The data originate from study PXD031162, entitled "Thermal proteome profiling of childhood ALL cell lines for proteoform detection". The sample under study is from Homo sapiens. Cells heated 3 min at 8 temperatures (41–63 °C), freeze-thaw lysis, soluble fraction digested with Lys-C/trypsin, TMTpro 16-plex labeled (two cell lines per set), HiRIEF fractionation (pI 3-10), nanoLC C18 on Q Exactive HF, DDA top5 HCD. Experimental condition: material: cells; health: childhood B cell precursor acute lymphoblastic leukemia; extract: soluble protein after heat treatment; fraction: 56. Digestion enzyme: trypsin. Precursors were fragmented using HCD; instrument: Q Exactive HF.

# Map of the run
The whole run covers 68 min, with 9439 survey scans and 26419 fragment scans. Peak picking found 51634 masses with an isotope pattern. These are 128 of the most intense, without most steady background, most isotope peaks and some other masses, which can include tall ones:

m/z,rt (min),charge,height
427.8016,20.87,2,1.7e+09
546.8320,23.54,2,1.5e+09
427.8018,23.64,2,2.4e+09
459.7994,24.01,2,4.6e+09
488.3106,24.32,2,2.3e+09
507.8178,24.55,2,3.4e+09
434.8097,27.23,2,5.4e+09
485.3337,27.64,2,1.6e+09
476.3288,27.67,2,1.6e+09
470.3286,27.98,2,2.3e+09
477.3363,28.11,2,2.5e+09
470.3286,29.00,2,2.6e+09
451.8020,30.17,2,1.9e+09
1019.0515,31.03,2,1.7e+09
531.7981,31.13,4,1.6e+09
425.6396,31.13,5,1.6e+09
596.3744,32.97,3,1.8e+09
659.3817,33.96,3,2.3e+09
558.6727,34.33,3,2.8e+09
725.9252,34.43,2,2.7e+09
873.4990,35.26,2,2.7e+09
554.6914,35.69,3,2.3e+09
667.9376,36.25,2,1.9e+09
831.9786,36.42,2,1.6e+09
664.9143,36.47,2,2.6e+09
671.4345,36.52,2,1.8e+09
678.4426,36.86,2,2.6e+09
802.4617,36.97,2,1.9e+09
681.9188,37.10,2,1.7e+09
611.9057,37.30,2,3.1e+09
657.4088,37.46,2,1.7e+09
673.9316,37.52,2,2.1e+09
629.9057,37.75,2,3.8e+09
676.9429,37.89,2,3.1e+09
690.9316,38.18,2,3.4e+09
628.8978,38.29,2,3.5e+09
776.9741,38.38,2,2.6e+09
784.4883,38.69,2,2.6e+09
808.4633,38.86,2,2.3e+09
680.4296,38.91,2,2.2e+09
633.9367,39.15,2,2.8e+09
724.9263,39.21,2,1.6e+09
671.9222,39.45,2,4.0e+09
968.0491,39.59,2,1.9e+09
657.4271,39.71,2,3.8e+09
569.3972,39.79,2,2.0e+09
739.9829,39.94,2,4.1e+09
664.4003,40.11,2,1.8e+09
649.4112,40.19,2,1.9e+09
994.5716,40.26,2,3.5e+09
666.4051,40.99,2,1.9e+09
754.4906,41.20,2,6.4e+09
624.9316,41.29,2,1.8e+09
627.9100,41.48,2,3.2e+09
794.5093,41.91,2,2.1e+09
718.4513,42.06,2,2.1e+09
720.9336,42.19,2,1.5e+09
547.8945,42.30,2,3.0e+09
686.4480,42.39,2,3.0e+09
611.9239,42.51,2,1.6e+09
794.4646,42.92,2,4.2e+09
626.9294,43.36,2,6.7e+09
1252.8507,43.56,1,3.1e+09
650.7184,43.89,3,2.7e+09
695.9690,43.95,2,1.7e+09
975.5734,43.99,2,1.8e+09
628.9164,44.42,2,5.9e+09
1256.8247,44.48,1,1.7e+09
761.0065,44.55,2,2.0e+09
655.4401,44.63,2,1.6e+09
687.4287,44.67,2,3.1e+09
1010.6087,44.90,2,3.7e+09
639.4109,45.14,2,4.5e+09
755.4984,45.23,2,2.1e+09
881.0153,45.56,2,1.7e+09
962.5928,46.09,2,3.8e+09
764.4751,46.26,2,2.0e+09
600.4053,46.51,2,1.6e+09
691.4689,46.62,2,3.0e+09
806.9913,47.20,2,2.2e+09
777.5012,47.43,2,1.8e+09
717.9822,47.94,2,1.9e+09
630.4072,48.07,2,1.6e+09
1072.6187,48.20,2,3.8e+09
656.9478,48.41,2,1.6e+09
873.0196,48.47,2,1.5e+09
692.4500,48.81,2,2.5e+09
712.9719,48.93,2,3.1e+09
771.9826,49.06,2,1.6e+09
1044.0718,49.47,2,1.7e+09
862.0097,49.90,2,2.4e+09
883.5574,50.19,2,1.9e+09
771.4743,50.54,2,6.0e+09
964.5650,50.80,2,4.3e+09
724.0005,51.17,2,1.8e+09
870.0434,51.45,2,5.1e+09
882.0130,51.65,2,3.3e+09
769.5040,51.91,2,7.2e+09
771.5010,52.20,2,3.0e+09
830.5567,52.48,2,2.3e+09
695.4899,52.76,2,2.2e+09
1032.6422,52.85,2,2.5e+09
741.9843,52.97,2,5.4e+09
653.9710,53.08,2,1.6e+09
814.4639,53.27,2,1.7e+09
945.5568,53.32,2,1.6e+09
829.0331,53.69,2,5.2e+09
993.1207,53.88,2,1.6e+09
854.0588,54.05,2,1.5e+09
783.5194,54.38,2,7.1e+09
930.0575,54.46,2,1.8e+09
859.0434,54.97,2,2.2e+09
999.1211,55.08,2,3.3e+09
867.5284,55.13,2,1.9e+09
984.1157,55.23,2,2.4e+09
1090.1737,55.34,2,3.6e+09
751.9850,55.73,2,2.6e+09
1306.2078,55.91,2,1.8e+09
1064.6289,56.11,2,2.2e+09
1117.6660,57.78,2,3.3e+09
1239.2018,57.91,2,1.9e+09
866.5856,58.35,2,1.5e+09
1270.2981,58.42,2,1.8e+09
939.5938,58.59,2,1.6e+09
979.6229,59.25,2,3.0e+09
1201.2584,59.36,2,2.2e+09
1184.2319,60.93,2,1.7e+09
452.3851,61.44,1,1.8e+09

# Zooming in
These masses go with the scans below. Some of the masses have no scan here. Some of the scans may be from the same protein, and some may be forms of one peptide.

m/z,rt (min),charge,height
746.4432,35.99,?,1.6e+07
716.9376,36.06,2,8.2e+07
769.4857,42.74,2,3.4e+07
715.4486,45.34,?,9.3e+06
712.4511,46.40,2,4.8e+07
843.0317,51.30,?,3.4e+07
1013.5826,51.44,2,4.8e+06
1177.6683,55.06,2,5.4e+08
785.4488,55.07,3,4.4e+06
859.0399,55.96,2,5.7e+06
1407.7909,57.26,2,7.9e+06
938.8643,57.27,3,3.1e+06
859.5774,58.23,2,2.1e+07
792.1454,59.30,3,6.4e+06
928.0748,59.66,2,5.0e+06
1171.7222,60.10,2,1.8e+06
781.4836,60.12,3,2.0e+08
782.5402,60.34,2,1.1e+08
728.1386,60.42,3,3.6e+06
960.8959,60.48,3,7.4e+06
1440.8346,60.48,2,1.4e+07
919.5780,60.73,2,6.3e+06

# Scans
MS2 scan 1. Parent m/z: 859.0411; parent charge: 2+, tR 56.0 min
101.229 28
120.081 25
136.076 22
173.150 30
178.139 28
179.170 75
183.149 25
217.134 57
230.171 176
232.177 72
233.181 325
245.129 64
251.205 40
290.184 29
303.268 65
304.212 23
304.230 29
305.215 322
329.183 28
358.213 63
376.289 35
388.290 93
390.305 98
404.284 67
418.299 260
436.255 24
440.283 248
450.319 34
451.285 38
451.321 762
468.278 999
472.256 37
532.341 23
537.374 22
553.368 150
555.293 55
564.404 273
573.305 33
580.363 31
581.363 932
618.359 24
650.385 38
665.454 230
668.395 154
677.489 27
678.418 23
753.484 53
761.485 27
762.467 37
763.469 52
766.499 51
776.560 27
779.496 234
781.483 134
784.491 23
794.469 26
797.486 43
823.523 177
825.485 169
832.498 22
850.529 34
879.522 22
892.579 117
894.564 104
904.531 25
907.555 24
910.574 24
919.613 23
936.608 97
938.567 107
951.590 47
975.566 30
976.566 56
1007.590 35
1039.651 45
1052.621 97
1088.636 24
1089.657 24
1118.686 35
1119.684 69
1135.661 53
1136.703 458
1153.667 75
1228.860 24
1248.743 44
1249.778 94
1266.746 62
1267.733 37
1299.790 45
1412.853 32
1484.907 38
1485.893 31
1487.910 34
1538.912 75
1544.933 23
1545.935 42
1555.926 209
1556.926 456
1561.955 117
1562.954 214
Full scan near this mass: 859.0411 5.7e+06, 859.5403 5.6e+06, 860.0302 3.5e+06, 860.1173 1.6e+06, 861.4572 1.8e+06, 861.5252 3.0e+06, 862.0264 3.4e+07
Identified fragments: Y immonium 136.076 | intact tag 305.215 | a1 390.305 | b1 418.299 | y1 451.321 | a2 553.368 | y2 564.404 | b2 581.363 | y3 665.454 | b3 668.395 | a4 753.484 | b4-H2O 763.469 | y4 766.499 | b4 781.483 | y5 823.523 | precursor-NH3++ 850.529 | b5 894.564 | y6 936.608 | b6 951.590 | b7 1052.621 | y8-NH3 1119.684 | b8-H2O 1135.661 | b8 1153.667 | b9-H2O 1248.743 | y9 1299.790
Ranked matches:
1. (+304.21)-LYSILGTTLK(+304.21)	99%

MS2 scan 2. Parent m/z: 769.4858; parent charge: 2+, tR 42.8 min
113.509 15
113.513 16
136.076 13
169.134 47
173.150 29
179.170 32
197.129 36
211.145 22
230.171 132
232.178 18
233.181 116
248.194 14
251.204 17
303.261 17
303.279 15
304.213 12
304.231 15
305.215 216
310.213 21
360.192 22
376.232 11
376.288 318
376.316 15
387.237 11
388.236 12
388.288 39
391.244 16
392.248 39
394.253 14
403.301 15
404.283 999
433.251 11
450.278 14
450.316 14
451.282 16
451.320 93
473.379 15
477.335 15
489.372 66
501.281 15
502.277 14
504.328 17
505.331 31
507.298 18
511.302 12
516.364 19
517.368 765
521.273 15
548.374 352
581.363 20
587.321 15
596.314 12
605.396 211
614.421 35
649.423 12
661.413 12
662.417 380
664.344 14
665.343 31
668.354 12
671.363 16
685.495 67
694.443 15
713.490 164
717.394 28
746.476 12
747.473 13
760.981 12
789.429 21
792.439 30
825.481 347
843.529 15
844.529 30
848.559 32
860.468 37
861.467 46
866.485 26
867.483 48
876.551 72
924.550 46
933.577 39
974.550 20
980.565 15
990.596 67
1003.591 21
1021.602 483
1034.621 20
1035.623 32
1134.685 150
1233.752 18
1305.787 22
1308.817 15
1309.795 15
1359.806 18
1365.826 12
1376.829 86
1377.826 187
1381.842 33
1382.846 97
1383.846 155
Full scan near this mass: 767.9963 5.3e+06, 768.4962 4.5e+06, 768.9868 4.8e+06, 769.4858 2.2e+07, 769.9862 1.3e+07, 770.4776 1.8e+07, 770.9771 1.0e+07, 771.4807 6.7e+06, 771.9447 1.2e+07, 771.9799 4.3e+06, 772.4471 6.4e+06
Identified fragments: Y immonium 136.076 | int(PV-CO) 169.134 | int(PV) 197.129 | int(LP) 211.145 | intact tag 305.215 | int(LPV) 310.213 | int(PVY) 360.192 | a1 376.288 | b1 404.283 | y1 451.320 | a2 489.372 | y7++ 511.302 | b2 517.368 | y2 548.374 | y3 605.396 | b3 614.421 | y4 662.417 | a4 685.495 | b4 713.490 | y5 825.481 | a5 848.559 | b5 876.551 | y6 924.550 | b6 933.577 | b7 990.596 | y7 1021.602 | y8 1134.685
Ranked matches:
1. (+304.21)-VLPVYGGPK(+304.21)	99%

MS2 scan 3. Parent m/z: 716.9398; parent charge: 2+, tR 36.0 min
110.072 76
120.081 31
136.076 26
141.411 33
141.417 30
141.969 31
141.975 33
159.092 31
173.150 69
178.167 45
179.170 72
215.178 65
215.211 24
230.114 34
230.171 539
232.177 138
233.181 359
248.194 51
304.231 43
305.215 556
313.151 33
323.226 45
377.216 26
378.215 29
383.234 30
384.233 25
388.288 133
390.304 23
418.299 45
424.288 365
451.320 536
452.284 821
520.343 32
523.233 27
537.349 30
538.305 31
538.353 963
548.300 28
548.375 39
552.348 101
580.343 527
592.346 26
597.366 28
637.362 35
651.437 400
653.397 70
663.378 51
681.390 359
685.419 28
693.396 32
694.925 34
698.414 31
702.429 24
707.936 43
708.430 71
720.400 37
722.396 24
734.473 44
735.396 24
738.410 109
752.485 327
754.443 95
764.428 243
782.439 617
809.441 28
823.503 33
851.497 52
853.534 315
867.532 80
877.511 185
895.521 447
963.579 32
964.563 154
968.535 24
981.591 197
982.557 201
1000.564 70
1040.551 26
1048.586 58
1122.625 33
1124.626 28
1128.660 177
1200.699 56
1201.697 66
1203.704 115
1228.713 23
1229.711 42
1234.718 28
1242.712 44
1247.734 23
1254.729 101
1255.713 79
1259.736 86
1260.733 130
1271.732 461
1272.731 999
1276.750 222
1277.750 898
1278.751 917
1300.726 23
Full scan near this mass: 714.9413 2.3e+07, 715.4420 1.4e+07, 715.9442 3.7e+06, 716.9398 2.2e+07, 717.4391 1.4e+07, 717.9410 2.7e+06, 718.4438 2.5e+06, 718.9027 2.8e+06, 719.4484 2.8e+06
Identified fragments: F immonium 120.081 | int(QT) 230.114 | intact tag 305.215 | a1 424.288 | y1 451.320 | b1 452.284 | y2-H2O 520.343 | y2 538.353 | a2 552.348 | b2 580.343 | y3 651.437 | a3 653.397 | b3-H2O 663.378 | b3 681.390 | precursor-H2O++ 707.936 | precursor-NH3++ 708.430 | y4-H2O 734.473 | y4 752.485 | a4 754.443 | b4-H2O 764.428 | b4 782.439 | y5 853.534 | a5 867.532 | b5-H2O 877.511 | b5 895.521 | y6-H2O 963.579 | y6-NH3 964.563 | y6 981.591 | b6 982.557
Ranked matches:
1. (+304.21)-FQTTISK(+304.21)	99%

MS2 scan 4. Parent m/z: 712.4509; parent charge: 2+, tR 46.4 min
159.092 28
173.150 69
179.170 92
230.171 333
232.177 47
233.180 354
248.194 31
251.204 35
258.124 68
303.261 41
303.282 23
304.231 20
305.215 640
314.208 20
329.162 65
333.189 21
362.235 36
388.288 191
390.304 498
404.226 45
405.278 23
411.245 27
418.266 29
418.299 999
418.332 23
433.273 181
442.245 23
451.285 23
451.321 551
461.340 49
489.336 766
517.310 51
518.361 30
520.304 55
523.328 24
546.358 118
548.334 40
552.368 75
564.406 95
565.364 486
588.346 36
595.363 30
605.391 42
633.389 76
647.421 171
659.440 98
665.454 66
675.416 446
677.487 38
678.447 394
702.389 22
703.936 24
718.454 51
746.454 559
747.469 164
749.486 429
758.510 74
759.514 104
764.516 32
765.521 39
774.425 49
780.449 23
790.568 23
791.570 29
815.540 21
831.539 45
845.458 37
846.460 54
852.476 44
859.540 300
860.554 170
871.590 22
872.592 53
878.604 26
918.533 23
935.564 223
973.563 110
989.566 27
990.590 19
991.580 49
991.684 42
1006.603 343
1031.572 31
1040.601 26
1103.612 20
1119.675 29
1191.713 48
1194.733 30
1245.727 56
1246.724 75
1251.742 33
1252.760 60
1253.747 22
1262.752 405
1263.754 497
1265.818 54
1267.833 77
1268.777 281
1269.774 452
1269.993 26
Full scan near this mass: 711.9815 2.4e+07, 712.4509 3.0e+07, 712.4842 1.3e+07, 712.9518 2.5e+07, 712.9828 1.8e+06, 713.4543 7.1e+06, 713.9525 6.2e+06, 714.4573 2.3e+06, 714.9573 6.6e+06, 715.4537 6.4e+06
Identified fragments: W immonium 159.092 | int(AW) 258.124 | intact tag 305.215 | int(AWA) 329.162 | a1 390.304 | b1 418.299 | int(AWAL) 442.245 | y1 451.321 | a2 461.340 | b2 489.336 | y2-NH3 548.334 | y2 565.364 | a3 647.421 | b3 675.416 | y3 678.447 | precursor-NH3++ 703.936 | a4 718.454 | b4 746.454 | y4 749.486 | a5 831.539 | b5 859.540 | y5-NH3 918.533 | y5 935.564 | y6-NH3 989.566 | y6 1006.603
Ranked matches:
1. (+304.21)-IAWALNK(+304.21)	99%

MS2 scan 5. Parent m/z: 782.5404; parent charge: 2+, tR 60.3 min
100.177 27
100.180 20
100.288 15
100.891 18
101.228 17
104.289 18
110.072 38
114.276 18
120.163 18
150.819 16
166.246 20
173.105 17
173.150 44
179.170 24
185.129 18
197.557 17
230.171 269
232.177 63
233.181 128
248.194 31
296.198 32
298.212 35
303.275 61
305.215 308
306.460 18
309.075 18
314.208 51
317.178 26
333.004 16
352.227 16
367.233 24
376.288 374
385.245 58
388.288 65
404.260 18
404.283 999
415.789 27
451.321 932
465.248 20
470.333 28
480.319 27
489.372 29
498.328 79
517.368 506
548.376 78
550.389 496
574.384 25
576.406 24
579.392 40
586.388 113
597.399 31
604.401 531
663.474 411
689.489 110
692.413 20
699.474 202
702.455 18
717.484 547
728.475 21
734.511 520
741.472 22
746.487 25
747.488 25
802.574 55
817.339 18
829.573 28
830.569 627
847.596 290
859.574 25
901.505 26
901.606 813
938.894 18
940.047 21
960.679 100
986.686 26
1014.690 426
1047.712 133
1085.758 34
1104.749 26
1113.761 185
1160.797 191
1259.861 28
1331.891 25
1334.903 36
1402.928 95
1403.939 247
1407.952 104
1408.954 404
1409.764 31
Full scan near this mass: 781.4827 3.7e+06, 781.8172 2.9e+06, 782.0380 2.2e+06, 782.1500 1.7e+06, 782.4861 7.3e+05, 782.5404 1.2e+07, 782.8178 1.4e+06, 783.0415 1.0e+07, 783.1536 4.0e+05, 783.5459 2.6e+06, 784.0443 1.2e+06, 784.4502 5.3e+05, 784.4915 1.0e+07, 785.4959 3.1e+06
Identified fragments: int(LA) 185.129 | int(LSL-H2O) 296.198 | int(LLA) 298.212 | intact tag 305.215 | int(LSL) 314.208 | a1 376.288 | int(SLLA) 385.245 | b1 404.283 | y5-NH3++ 415.789 | y1 451.321 | a2 489.372 | b2 517.368 | y2 550.389 | a3 576.406 | b3-H2O 586.388 | b3 604.401 | y3 663.474 | a4 689.489 | b4-H2O 699.474 | b4 717.484 | y4 734.511 | a5 802.574 | b5 830.569 | y5 847.596 | b6 901.606 | y6 960.679 | b7 1014.690 | y7 1047.712 | a8 1085.758 | b8 1113.761 | y8 1160.797
Ranked matches:
1. (+304.21)-VLSLLALVK(+304.21)	99%

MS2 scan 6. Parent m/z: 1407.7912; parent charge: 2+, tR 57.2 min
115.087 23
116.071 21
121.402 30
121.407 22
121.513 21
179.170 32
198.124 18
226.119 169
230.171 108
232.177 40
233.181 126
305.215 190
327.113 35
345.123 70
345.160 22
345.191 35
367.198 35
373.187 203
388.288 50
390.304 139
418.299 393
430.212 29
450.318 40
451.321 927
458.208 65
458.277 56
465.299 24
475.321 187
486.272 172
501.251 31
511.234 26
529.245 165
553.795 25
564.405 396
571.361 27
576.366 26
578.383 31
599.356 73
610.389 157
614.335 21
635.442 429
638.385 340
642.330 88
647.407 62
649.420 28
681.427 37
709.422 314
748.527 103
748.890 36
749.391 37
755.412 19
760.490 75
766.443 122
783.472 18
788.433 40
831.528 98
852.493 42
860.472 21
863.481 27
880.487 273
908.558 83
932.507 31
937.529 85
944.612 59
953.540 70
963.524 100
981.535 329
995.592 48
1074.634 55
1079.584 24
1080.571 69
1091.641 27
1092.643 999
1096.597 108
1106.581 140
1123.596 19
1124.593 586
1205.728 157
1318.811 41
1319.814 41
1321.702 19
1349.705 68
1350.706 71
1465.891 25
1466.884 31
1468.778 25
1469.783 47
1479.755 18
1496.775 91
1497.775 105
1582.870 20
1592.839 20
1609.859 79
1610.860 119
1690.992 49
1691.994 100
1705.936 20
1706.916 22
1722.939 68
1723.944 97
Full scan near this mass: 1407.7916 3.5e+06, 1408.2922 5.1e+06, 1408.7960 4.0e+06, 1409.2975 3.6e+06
Identified fragments: int(PQ-CO) 198.124 | int(PQ) 226.119 | intact tag 305.215 | int(PSC(+57.02)-H2O) 327.113 | int(PSC(+57.02)) 345.123 | int(C(+57.02)IA) 345.160 | int(PQF) 373.187 | a1 390.304 | b1 418.299 | y1 451.321 | int(IPSC(+57.02)) 458.208 | b2 475.321 | int(PQFI) 486.272 | int(PSC(+57.02)IA) 529.245 | y2 564.405 | int(PQFII) 599.356 | a3 610.389 | y3 635.442 | b3 638.385 | int(PSC(+57.02)IAI) 642.330 | a4 681.427 | b4 709.422 | y4 748.527 | b5 766.443 | a6 852.493 | b6 880.487 | y5 908.558 | a7 953.540 | b7-H2O 963.524 | b7 981.535 | y6 995.592 | y7-H2O 1074.634 | y7 1092.643 | a8 1096.597 | b8-H2O 1106.581 | b8 1124.593 | y8 1205.728 | y9 1318.811 | y9 isotope 1319.814 | a10 1321.702 | b10 1349.705 | b10 isotope 1350.706 | y10 1465.891 | y10 isotope 1466.884 | a11 1468.778 | b11-NH3 1479.755 | b11 1496.775 | b11 isotope 1497.775 | b12-NH3 1592.839 | b12 1609.859 | b12 isotope 1610.860 | y12 1690.992 | y12 isotope 1691.994 | b13 1722.939 | b13 isotope 1723.944
Ranked matches:
1. (+304.21)-LGYAGNTE(+14.02)PQFIIPSC(+57.02)IAIK(+304.21)	90%

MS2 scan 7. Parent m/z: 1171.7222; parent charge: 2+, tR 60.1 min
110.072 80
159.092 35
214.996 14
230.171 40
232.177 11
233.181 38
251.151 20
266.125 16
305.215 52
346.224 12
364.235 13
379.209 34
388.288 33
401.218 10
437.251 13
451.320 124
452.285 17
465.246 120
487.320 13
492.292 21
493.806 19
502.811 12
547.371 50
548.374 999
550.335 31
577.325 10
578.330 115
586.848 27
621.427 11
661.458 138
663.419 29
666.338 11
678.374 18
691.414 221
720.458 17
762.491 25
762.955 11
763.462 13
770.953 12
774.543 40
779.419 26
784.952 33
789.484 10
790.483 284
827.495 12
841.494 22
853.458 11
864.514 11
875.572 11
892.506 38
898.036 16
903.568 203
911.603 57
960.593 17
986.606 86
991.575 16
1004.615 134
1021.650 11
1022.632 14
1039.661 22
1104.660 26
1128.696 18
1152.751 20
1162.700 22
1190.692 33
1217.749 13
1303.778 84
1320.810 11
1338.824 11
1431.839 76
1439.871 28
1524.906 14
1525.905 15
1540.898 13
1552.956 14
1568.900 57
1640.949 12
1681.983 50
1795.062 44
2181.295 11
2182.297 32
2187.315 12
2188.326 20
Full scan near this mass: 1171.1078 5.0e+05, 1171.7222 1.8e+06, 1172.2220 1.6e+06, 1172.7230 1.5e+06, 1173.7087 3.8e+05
Identified fragments: H immonium 110.072 | W immonium 159.092 | int(HL) 251.151 | int(QH) 266.125 | intact tag 305.215 | int(HLI) 364.235 | int(IQH) 379.209 | int(ITW) 401.218 | a1 437.251 | y1 451.320 | b1 465.246 | int(IQHL) 492.292 | y2 548.374 | a2 550.335 | b2 578.330 | y3 661.458 | a3 663.419 | b3 691.414 | a4 762.491 | y4 774.543 | b10++ 784.952 | b4 790.483 | b11++ 841.494 | a5 875.572 | b12++ 898.036 | b5 903.568 | y5 911.603 | b6-H2O 986.606 | b6 1004.615 | y6-NH3 1022.632 | y6 1039.661 | y7 1152.751 | a7 1162.700 | b7 1190.692 | b8 1303.778 | y8 1338.824 | b9 1431.839 | y9 1439.871 | a10 1540.898 | y10 1552.956 | b10 1568.900 | b11 1681.983 | b12 1795.062
Ranked matches:
1. (+304.21)-C(+57.02)ILVITWIQHLIPK(+304.21)	99%

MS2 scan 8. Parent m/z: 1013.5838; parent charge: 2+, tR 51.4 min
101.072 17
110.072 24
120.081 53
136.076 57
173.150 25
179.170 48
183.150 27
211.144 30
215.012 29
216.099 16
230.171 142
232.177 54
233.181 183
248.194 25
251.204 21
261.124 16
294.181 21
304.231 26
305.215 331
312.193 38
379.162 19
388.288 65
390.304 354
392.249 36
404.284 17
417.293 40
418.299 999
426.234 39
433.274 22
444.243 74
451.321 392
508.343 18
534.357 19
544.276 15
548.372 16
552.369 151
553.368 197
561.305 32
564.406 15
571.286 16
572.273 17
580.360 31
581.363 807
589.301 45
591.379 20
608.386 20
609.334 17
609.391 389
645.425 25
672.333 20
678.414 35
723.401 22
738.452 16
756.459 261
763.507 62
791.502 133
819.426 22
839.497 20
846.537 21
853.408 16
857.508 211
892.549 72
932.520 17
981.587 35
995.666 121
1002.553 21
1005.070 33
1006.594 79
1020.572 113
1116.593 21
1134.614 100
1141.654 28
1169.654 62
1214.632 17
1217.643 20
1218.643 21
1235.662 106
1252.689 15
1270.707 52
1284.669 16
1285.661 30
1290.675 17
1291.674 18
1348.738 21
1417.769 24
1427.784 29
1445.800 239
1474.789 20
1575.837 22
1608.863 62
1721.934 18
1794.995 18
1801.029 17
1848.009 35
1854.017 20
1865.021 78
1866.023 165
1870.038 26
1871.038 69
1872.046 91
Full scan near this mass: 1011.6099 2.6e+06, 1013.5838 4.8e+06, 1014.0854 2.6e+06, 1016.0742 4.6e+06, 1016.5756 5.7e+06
Identified fragments: F immonium 120.081 | Y immonium 136.076 | int(PL-CO) 183.150 | int(PL) 211.144 | int(TN) 216.099 | int(YP) 261.124 | int(PLT-H2O) 294.181 | intact tag 305.215 | int(PLT) 312.193 | int(TNY) 379.162 | a1 390.304 | b1 418.299 | int(PLTN) 426.234 | y1 451.321 | y2-H2O 534.357 | y2 552.369 | a2 553.368 | b2 581.363 | int(PLTNY) 589.301 | y3-H2O 591.379 | y8-H2O++ 609.334 | y3 609.391 | b3 678.414 | y10++ 723.401 | y4-H2O 738.452 | y4 756.459 | a4 763.507 | b4 791.502 | y5-H2O 839.497 | y5 857.508 | b5 892.549 | y6-H2O 1002.553 | precursor-NH3++ 1005.070 | b6 1006.594 | y6 1020.572 | y7 1134.614 | a7 1141.654 | b7 1169.654 | y8-H2O 1217.643 | y8-NH3 1218.643 | y8 1235.662 | b8-H2O 1252.689 | b8 1270.707 | y9 1348.738 | b9 1417.769 | y10-H2O 1427.784 | y10 1445.800 | b10 1474.789 | b11 1575.837 | y11 1608.863
Ranked matches:
1. (+304.21)-LYPLTNYTFGTK(+304.21)	99%

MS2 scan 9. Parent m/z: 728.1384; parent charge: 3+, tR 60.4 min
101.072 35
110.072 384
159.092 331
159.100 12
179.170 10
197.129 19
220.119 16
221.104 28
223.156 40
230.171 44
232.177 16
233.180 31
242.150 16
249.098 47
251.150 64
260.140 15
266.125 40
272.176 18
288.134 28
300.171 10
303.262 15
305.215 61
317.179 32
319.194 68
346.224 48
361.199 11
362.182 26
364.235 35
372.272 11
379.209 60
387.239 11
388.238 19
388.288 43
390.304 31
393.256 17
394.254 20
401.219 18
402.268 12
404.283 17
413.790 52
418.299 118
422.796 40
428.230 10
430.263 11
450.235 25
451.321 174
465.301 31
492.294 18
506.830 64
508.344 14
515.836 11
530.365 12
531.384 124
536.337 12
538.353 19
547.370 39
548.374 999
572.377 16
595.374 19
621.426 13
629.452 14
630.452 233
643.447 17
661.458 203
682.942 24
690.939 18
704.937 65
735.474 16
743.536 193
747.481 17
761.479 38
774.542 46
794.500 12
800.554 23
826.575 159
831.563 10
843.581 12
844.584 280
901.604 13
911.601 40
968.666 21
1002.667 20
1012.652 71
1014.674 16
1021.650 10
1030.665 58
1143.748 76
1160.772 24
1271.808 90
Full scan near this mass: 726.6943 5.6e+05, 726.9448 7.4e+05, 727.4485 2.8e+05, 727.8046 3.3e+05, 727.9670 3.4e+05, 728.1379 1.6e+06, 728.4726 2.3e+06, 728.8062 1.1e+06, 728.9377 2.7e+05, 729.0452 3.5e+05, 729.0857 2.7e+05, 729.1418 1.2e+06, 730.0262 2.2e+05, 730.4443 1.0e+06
Against scan 7, the neutral mass is about 160.04 Da lighter. The peaks in common include scan 7's y1, y2, y3, y4 and y5. Moved by the same mass: that scan's b2 to 418.299 (b1 here), b3 to 531.384 (b2 here), b4 to 630.452 (b3 here), b5 to 743.536 (b4 here), b6 to 844.584 (b5 here).
Identified fragments: Q immonium 101.072 | H immonium 110.072 | W immonium 159.092 | int(HL-CO) 223.156 | int(IQ) 242.150 | int(HL) 251.150 | int(TW-CO) 260.140 | int(QH) 266.125 | int(WI-CO) 272.176 | int(TW) 288.134 | int(WI) 300.171 | intact tag 305.215 | int(HLI) 364.235 | int(IQH) 379.209 | a1 390.304 | int(ITW) 401.219 | b1 418.299 | int(WIQ) 428.230 | y1 451.321 | int(IQHL) 492.294 | y2-H2O 530.365 | b2 531.384 | y2 548.374 | b3 630.452 | y3-H2O 643.447 | y3 661.458 | b9++ 704.937 | b4 743.536 | b10++ 761.479 | y4 774.542 | b5-H2O 826.575 | b5 844.584 | y5 911.601 | a6 1002.667 | b6-H2O 1012.652 | b6 1030.665 | b7 1143.748 | b8 1271.808
Ranked matches:
1. (+304.21)-ILVITWIQHLIPK(+304.21)	99%

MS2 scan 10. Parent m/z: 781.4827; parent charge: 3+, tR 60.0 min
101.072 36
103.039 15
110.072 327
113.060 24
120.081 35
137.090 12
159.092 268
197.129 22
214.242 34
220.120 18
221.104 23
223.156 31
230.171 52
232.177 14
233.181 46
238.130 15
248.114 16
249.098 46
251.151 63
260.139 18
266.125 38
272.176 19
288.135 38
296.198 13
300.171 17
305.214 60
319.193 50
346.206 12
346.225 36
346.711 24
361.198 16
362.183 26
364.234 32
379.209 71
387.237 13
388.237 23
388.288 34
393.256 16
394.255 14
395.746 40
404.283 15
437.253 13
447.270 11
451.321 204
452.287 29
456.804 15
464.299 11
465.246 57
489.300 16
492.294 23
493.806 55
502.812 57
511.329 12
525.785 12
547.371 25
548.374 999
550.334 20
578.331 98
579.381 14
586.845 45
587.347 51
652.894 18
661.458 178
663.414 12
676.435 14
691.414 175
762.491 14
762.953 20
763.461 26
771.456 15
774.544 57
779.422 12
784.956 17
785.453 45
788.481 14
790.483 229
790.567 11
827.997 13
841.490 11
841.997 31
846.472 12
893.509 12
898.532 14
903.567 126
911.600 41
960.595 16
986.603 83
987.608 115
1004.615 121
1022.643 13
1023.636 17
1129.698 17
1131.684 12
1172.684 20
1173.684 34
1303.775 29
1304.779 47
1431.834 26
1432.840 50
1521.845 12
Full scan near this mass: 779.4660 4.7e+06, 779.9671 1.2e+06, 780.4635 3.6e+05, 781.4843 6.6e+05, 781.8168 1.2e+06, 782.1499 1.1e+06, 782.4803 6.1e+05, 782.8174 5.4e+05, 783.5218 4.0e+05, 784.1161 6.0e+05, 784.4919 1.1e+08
The same neutral mass as scan 7, at another charge and at about the same time. Recurring here: that scan's b9, b10++, b11++, y1, y2, y3, y4 and y5.
Identified fragments: Q immonium 101.072 | H immonium 110.072 | W immonium 159.092 | int(HL-CO) 223.156 | int(QH-CO) 238.130 | int(HL) 251.151 | int(TW-CO) 260.139 | int(QH) 266.125 | int(WI-CO) 272.176 | int(TW) 288.135 | int(WI) 300.171 | intact tag 305.214 | int(HLI) 364.234 | int(IQH) 379.209 | a1 437.253 | y1 451.321 | b1 465.246 | int(IQHL) 492.294 | y2 548.374 | a2 550.334 | b2 578.331 | y3 661.458 | a3 663.414 | b3 691.414 | a4 762.491 | y4 774.544 | b10++ 784.956 | b4 790.483 | b11++ 841.490 | b5 903.567 | y5 911.600 | b6-H2O 986.603 | b6 1004.615 | y6-NH3 1022.643 | b7-H2O 1172.684 | b8 1303.775 | b9 1431.834
Ranked matches:
1. (+304.21)-C(+57.02)ILVITWIQHLIPK(+304.21)	99%

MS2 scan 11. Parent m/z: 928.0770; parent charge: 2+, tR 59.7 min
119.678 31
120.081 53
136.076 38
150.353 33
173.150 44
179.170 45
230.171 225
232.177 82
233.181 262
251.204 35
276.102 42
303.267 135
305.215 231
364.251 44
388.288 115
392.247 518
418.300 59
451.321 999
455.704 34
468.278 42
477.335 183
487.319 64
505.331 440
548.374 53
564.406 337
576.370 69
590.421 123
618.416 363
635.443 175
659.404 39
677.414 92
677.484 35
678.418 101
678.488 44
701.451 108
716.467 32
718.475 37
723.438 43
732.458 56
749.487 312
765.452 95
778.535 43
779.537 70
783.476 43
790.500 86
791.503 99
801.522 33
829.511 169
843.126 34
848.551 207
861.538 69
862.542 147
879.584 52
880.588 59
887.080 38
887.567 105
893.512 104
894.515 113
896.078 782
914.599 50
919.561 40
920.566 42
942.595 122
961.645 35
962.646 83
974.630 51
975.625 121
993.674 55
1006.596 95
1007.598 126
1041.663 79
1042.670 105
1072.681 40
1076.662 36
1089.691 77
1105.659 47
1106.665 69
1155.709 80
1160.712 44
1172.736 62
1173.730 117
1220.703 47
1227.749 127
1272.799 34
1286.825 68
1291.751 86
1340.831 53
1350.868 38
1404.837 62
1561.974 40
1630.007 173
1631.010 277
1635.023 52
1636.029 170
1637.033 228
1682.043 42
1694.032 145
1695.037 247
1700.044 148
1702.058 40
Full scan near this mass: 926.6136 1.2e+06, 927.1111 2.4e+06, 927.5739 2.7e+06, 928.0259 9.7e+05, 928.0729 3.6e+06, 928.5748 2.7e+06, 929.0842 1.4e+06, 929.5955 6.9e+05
Identified fragments: intact tag 305.215 | a1 364.251 | b1 392.247 | y1 451.321 | a2 477.335 | b2-H2O 487.319 | b2 505.331 | y2 564.406 | a3 590.421 | b3 618.416 | y3 635.443 | b4-CH4SO 701.451 | y10-NH3++ 723.438 | y4-NH3 732.458 | y4 749.487 | b4 765.452 | b5-CH4SO 829.511 | y5 848.551 | b5 893.512 | b5 isotope 894.515 | b6-CH4SO 942.595 | y6 961.645 | y6 isotope 962.646 | b6 1006.596 | b6 isotope 1007.598 | b7-CH4SO 1041.663 | b7-CH4SO isotope 1042.670 | y7-NH3 1072.681 | y7 1089.691 | b7 1105.659 | b7 isotope 1106.665 | b8-CH4SO 1155.709 | y8-CH4SO 1172.736 | y8-CH4SO isotope 1173.730
Ranked matches:
1. (+304.21)-SIIM(+15.99)QIVNALK(+304.21) as its M+1 isotope	99%

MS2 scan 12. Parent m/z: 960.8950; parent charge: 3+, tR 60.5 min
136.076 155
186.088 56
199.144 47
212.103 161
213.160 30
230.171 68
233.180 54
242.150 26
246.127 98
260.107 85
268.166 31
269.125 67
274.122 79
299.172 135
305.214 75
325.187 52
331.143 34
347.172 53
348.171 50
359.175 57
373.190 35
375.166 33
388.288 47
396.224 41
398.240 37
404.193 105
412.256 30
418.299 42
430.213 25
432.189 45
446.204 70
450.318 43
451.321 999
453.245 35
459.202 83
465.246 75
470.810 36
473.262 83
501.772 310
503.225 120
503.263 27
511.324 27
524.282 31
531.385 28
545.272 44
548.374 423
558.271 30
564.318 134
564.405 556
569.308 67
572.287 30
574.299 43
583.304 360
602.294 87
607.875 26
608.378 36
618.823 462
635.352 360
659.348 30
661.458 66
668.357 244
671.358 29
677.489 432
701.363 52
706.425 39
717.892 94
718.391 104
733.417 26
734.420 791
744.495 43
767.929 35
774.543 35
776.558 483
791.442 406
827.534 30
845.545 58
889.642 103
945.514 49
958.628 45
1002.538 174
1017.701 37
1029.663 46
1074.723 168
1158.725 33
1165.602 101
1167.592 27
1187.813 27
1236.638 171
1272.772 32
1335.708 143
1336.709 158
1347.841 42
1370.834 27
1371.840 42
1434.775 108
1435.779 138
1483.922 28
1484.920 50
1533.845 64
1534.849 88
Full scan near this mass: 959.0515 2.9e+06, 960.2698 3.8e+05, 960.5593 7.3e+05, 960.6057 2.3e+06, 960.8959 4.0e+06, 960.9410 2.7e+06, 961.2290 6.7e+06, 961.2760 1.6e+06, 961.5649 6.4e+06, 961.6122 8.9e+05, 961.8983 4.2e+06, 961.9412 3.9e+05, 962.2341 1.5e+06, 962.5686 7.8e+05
Identified fragments: Y immonium 136.076 | int(GQ) 186.088 | int(VV) 199.144 | int(GPG) 212.103 | int(IV) 213.160 | int(QI) 242.150 | int(C(+57.02)I-CO) 246.127 | int(VC(+57.02)) 260.107 | int(GPGG) 269.125 | int(C(+57.02)I) 274.122 | int(IGQ) 299.172 | intact tag 305.214 | int(AVGP) 325.187 | int(C(+57.02)IG) 331.143 | int(VVC(+57.02)) 359.175 | int(VC(+57.02)I) 373.190 | int(PGGY) 375.166 | int(GQIV) 398.240 | int(IGQI) 412.256 | int(VC(+57.02)IG) 430.213 | int(PGGYA) 446.204 | y1 451.321 | int(C(+57.02)IGQ) 459.202 | b1 465.246 | int(PGGYAV) 545.272 | b2 564.318 | y2 564.405 | b3 635.352 | y3 677.489 | a4 706.425 | b4 734.420 | y4 776.558 | b5 791.442 | y5 889.642 | b7 945.514 | b8 1002.538 | y6 1017.701 | y7 1074.723 | b9 1165.602 | y8 1187.813 | b10 1236.638 | b11 1335.708 | b11 isotope 1336.709 | y9 1347.841 | b12 1434.775 | b12 isotope 1435.779 | b13 1533.845 | b13 isotope 1534.849
Ranked matches:
1. (+304.21)-C(+57.02)VAVGPGGYAVVVC(+57.02)IGQIVLLK(+304.21)	99%

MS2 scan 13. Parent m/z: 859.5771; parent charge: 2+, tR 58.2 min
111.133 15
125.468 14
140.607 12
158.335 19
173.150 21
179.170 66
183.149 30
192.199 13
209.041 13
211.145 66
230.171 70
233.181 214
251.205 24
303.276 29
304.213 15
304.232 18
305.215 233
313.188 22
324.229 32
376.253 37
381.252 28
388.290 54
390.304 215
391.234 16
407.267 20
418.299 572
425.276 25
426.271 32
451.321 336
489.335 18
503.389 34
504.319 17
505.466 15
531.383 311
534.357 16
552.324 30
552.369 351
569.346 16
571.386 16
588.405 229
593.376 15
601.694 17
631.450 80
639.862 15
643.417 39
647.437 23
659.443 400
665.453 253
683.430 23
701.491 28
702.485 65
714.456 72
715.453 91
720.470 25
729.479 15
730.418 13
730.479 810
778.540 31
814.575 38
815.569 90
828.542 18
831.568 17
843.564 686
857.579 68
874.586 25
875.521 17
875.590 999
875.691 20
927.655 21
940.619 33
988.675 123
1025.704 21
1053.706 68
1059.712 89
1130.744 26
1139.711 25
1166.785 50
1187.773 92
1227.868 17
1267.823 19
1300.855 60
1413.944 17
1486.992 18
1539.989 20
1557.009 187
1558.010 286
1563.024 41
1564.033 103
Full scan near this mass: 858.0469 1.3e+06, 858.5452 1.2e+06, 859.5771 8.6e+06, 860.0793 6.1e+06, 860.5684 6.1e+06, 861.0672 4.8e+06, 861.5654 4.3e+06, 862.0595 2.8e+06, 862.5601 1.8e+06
Identified fragments: int(LP-CO) 183.149 | int(LP) 211.145 | intact tag 305.215 | int(LGAA) 313.188 | int(LPL) 324.229 | a1 390.304 | b1 418.299 | int(PLLT) 425.276 | y1 451.321 | a2 503.389 | b2 531.383 | y2-H2O 534.357 | y2 552.369 | b3 588.405 | a4 631.450 | y3-H2O 647.437 | b4 659.443 | y3 665.453 | a5 702.485 | b5 730.479 | y4 778.540 | a6 815.569 | b6 843.564 | y5-H2O 857.579 | y5 875.590 | b7 940.619 | y6 988.675 | a8 1025.704 | b8 1053.706 | y7 1059.712 | y8 1130.744 | b9 1166.785 | y9 1187.773 | b10 1267.823 | y10 1300.855
Ranked matches:
1. (+304.21)-LLGAALPLLTK(+304.21)	99%

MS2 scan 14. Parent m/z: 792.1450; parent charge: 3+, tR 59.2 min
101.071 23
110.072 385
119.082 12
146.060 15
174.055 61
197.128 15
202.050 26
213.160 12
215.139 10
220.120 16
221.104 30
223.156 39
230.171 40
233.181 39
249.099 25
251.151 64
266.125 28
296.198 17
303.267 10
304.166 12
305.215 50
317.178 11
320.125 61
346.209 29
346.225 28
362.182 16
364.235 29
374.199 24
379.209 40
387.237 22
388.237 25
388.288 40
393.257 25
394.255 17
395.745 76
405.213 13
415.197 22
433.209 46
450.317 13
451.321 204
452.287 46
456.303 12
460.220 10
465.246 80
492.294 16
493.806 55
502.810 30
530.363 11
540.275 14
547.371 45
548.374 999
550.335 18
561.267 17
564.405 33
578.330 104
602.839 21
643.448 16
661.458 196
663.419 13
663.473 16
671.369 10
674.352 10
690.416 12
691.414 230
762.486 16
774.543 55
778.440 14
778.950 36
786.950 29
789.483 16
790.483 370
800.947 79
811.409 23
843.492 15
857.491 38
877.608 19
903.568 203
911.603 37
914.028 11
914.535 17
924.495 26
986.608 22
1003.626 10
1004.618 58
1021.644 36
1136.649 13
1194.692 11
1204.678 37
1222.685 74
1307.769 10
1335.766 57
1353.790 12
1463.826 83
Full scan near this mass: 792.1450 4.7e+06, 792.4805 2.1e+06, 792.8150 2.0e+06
Compared with scan 7, this peptide measures about 31.98 Da heavier. Recurring here: scan 7's b4, b5, b6, y1, y2, y3, y4 and y5. Moved by the same mass, divided by the ion's charge: scan 7's b7 to 1222.685, b8 to 1335.766, b9 to 1463.826, b10++ to 800.947, b11++ to 857.491.
Identified fragments: Q immonium 101.071 | H immonium 110.072 | int(IT-H2O) 197.128 | int(LV) 213.160 | int(IT) 215.139 | int(HL-CO) 223.156 | int(HL) 251.151 | int(QH) 266.125 | intact tag 305.215 | int(TW(+31.99)) 320.125 | int(HLI) 364.235 | int(IQH) 379.209 | int(ITW(+31.99)-H2O) 415.197 | int(ITW(+31.99)) 433.209 | y1 451.321 | y5++ 456.303 | int(W(+31.99)IQ) 460.220 | b1 465.246 | int(IQHL) 492.294 | y2-H2O 530.363 | y2 548.374 | a2 550.335 | int(TW(+31.99)IQ) 561.267 | b2 578.330 | y3-H2O 643.448 | y3 661.458 | a3 663.419 | b3 691.414 | a4 762.486 | y4 774.543 | b4 790.483 | b10++ 800.947 | b11++ 857.491 | b5 903.568 | y5 911.603 | b12++ 914.028 | b12++ isotope 914.535 | b6-H2O 986.608 | b6 1004.618 | a7 1194.692 | b7-H2O 1204.678 | b7 1222.685 | a8 1307.769 | b8 1335.766 | y8-NH3 1353.790 | b9 1463.826
Ranked matches:
1. (+304.21)-C(+57.02)ILVITW(+31.99)IQHLIPK(+304.21)	90%

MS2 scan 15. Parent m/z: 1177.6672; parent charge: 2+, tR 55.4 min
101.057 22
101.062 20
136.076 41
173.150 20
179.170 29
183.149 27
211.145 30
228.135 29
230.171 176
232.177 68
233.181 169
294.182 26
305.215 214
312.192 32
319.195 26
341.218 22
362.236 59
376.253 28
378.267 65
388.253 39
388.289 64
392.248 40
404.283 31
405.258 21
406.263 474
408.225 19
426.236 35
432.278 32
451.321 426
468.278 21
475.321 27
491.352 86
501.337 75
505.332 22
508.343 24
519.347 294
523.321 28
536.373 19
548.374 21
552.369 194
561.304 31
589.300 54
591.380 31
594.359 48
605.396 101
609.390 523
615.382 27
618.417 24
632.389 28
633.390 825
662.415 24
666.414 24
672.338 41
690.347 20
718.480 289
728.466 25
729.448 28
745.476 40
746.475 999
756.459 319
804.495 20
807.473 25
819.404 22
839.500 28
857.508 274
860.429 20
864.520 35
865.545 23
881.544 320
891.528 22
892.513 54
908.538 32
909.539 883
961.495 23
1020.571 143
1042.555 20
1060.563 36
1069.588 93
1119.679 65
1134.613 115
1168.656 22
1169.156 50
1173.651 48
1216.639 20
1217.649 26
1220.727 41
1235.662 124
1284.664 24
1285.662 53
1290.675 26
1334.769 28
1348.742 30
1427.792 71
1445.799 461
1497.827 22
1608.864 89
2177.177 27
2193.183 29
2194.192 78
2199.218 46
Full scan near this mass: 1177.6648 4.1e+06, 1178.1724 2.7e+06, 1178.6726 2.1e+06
Relative to scan 8, the neutral mass is about 328.17 Da heavier. The peaks in common include that scan's y4, y5, y6, y7, y8, y9, y10 and y11. Moved by the same mass: that scan's b1 to 746.475 (b4 here), b2 to 909.539 (b5 here), b4 to 1119.679 (b7 here), b5 to 1220.727 (b8 here), b6 to 1334.769 (b9 here).
Identified fragments: Y immonium 136.076 | int(PL-CO) 183.149 | int(PL) 211.145 | int(IN) 228.135 | int(PLT-H2O) 294.182 | intact tag 305.215 | int(PLT) 312.192 | int(INL) 341.218 | a1 378.267 | b1 406.263 | int(PLTN) 426.236 | y1 451.321 | a2 491.352 | b2-H2O 501.337 | b2 519.347 | y2 552.369 | int(PLTNY) 589.300 | y3-H2O 591.380 | a3 605.396 | y3 609.390 | b3-H2O 615.382 | b3 633.390 | int(PLTNYT) 690.347 | a4 718.480 | b4-H2O 728.466 | b4-NH3 729.448 | b4 746.475 | y4 756.459 | y5-H2O 839.500 | y5 857.508 | a5 881.544 | b5-H2O 891.528 | b5-NH3 892.513 | b5 909.539 | y6 1020.571 | b7 1119.679 | y7 1134.613 | precursor-H2O++ 1168.656 | precursor-NH3++ 1169.156 | y8-H2O 1217.649 | b8 1220.727 | y8 1235.662 | b9 1334.769 | y9 1348.742 | y10-H2O 1427.792 | y10 1445.799 | b10 1497.827 | y11 1608.864
Ranked matches:
1. (+304.21)-TINLYPLTNYTFGTK(+304.21)	99%

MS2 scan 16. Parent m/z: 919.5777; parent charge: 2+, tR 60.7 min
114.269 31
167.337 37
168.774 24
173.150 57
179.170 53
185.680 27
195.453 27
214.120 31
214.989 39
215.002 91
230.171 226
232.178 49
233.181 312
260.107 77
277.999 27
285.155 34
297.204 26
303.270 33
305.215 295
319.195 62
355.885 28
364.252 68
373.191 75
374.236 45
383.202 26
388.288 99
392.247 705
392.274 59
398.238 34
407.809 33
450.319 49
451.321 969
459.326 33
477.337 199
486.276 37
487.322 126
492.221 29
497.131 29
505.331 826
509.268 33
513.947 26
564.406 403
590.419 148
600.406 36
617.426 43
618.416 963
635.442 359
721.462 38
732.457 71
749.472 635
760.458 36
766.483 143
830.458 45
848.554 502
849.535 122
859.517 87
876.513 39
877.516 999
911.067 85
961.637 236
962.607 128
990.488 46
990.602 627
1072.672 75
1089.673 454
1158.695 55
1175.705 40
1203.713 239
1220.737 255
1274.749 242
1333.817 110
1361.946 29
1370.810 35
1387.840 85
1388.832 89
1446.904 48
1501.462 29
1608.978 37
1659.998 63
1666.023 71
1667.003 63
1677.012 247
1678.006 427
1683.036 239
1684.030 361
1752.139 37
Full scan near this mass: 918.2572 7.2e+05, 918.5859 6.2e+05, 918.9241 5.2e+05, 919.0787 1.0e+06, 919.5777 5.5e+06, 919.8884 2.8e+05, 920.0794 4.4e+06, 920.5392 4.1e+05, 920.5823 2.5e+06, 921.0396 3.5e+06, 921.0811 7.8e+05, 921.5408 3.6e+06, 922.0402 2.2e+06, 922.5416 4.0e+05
Identified fragments: int(VN) 214.120 | int(MQ) 260.107 | int(VNA) 285.155 | intact tag 305.215 | a1 364.252 | int(IMQ) 373.191 | b1 392.247 | int(IVNA) 398.238 | y1 451.321 | a2 477.337 | int(IIMQ) 486.276 | b2-H2O 487.322 | b2 505.331 | y2 564.406 | a3 590.419 | b3-H2O 600.406 | b3 618.416 | y3 635.442 | y4-NH3 732.457 | y5 848.554 | b5 877.516 | precursor-NH3++ 911.067 | y6 961.637 | a6 962.607 | b6 990.602 | y7-NH3 1072.672 | b7 1089.673 | b8 1203.713 | y8 1220.737 | b9 1274.749 | y9 1333.817 | b10-NH3 1370.810 | b10 1387.840 | b10 isotope 1388.832 | y10 1446.904
Ranked matches:
1. (+304.21)-SIIMQIVNALK(+304.21)	99%

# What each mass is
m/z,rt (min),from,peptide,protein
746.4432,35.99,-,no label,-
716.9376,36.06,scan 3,(+304.21)-FQTTISK(+304.21),PSME2
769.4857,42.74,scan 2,(+304.21)-VLPVYGGPK(+304.21),SCAF8
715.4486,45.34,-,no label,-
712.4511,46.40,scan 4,(+304.21)-IAWALNK(+304.21),SCAF8 (or a close relative)
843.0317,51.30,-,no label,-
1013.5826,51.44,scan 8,(+304.21)-LYPLTNYTFGTK(+304.21),NUDT21
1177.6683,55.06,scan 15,(+304.21)-TINLYPLTNYTFGTK(+304.21),NUDT21
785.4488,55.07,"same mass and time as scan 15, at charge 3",(+304.21)-TINLYPLTNYTFGTK(+304.21),NUDT21
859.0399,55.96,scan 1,(+304.21)-LYSILGTTLK(+304.21),WDR1
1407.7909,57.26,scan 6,(+304.21)-LGYAGNTE(+14.02)PQFIIPSC(+57.02)IAIK(+304.21),ACTR3
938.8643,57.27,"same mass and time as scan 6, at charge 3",(+304.21)-LGYAGNTE(+14.02)PQFIIPSC(+57.02)IAIK(+304.21),ACTR3
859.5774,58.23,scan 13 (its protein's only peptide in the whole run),(+304.21)-LLGAALPLLTK(+304.21),MYBBP1A (rests on one peptide)
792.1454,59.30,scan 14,(+304.21)-C(+57.02)ILVITW(+31.99)IQHLIPK(+304.21),PSME2
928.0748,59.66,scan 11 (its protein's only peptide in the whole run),(+304.21)-SIIM(+15.99)QIVNALK(+304.21) as its M+1 isotope,TLK2 (rests on one peptide)
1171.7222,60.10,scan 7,(+304.21)-C(+57.02)ILVITWIQHLIPK(+304.21),PSME2
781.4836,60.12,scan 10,(+304.21)-C(+57.02)ILVITWIQHLIPK(+304.21),PSME2
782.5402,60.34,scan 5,(+304.21)-VLSLLALVK(+304.21),PSME2
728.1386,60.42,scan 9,(+304.21)-ILVITWIQHLIPK(+304.21),PSME2
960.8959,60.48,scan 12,(+304.21)-C(+57.02)VAVGPGGYAVVVC(+57.02)IGQIVLLK(+304.21),WDR1
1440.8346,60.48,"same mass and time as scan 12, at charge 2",(+304.21)-C(+57.02)VAVGPGGYAVVVC(+57.02)IGQIVLLK(+304.21),WDR1
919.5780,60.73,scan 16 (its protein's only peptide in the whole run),(+304.21)-SIIMQIVNALK(+304.21),TLK2 (rests on one peptide)

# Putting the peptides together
- Scans 1 and 12: 2 peptides of WD repeat-containing protein 1 (WDR1, O75083). These scans cover residues 412-433 and 471-480 of its 606 residues.
- Scans 2 and 4: 2 peptides of SR-related and CTD-associated factor 8 (SCAF8, Q9UPN6). These scans cover residues 546-552 and 1106-1114 of its 1271 residues. 1 of the peptides could also come from a close relative.
- Scans 3, 5, 7, 9, 10 and 14: 4 peptides of Proteasome activator complex subunit 2 (PSME2, Q9UL46). These scans cover residues 100-108, 118-131 and 160-166 of its 239 residues.
- Scans 8 and 15: 2 peptides of Cleavage and polyadenylation specificity factor subunit 5 (NUDT21, O43809). These scans cover residues 36-50 of its 227 residues.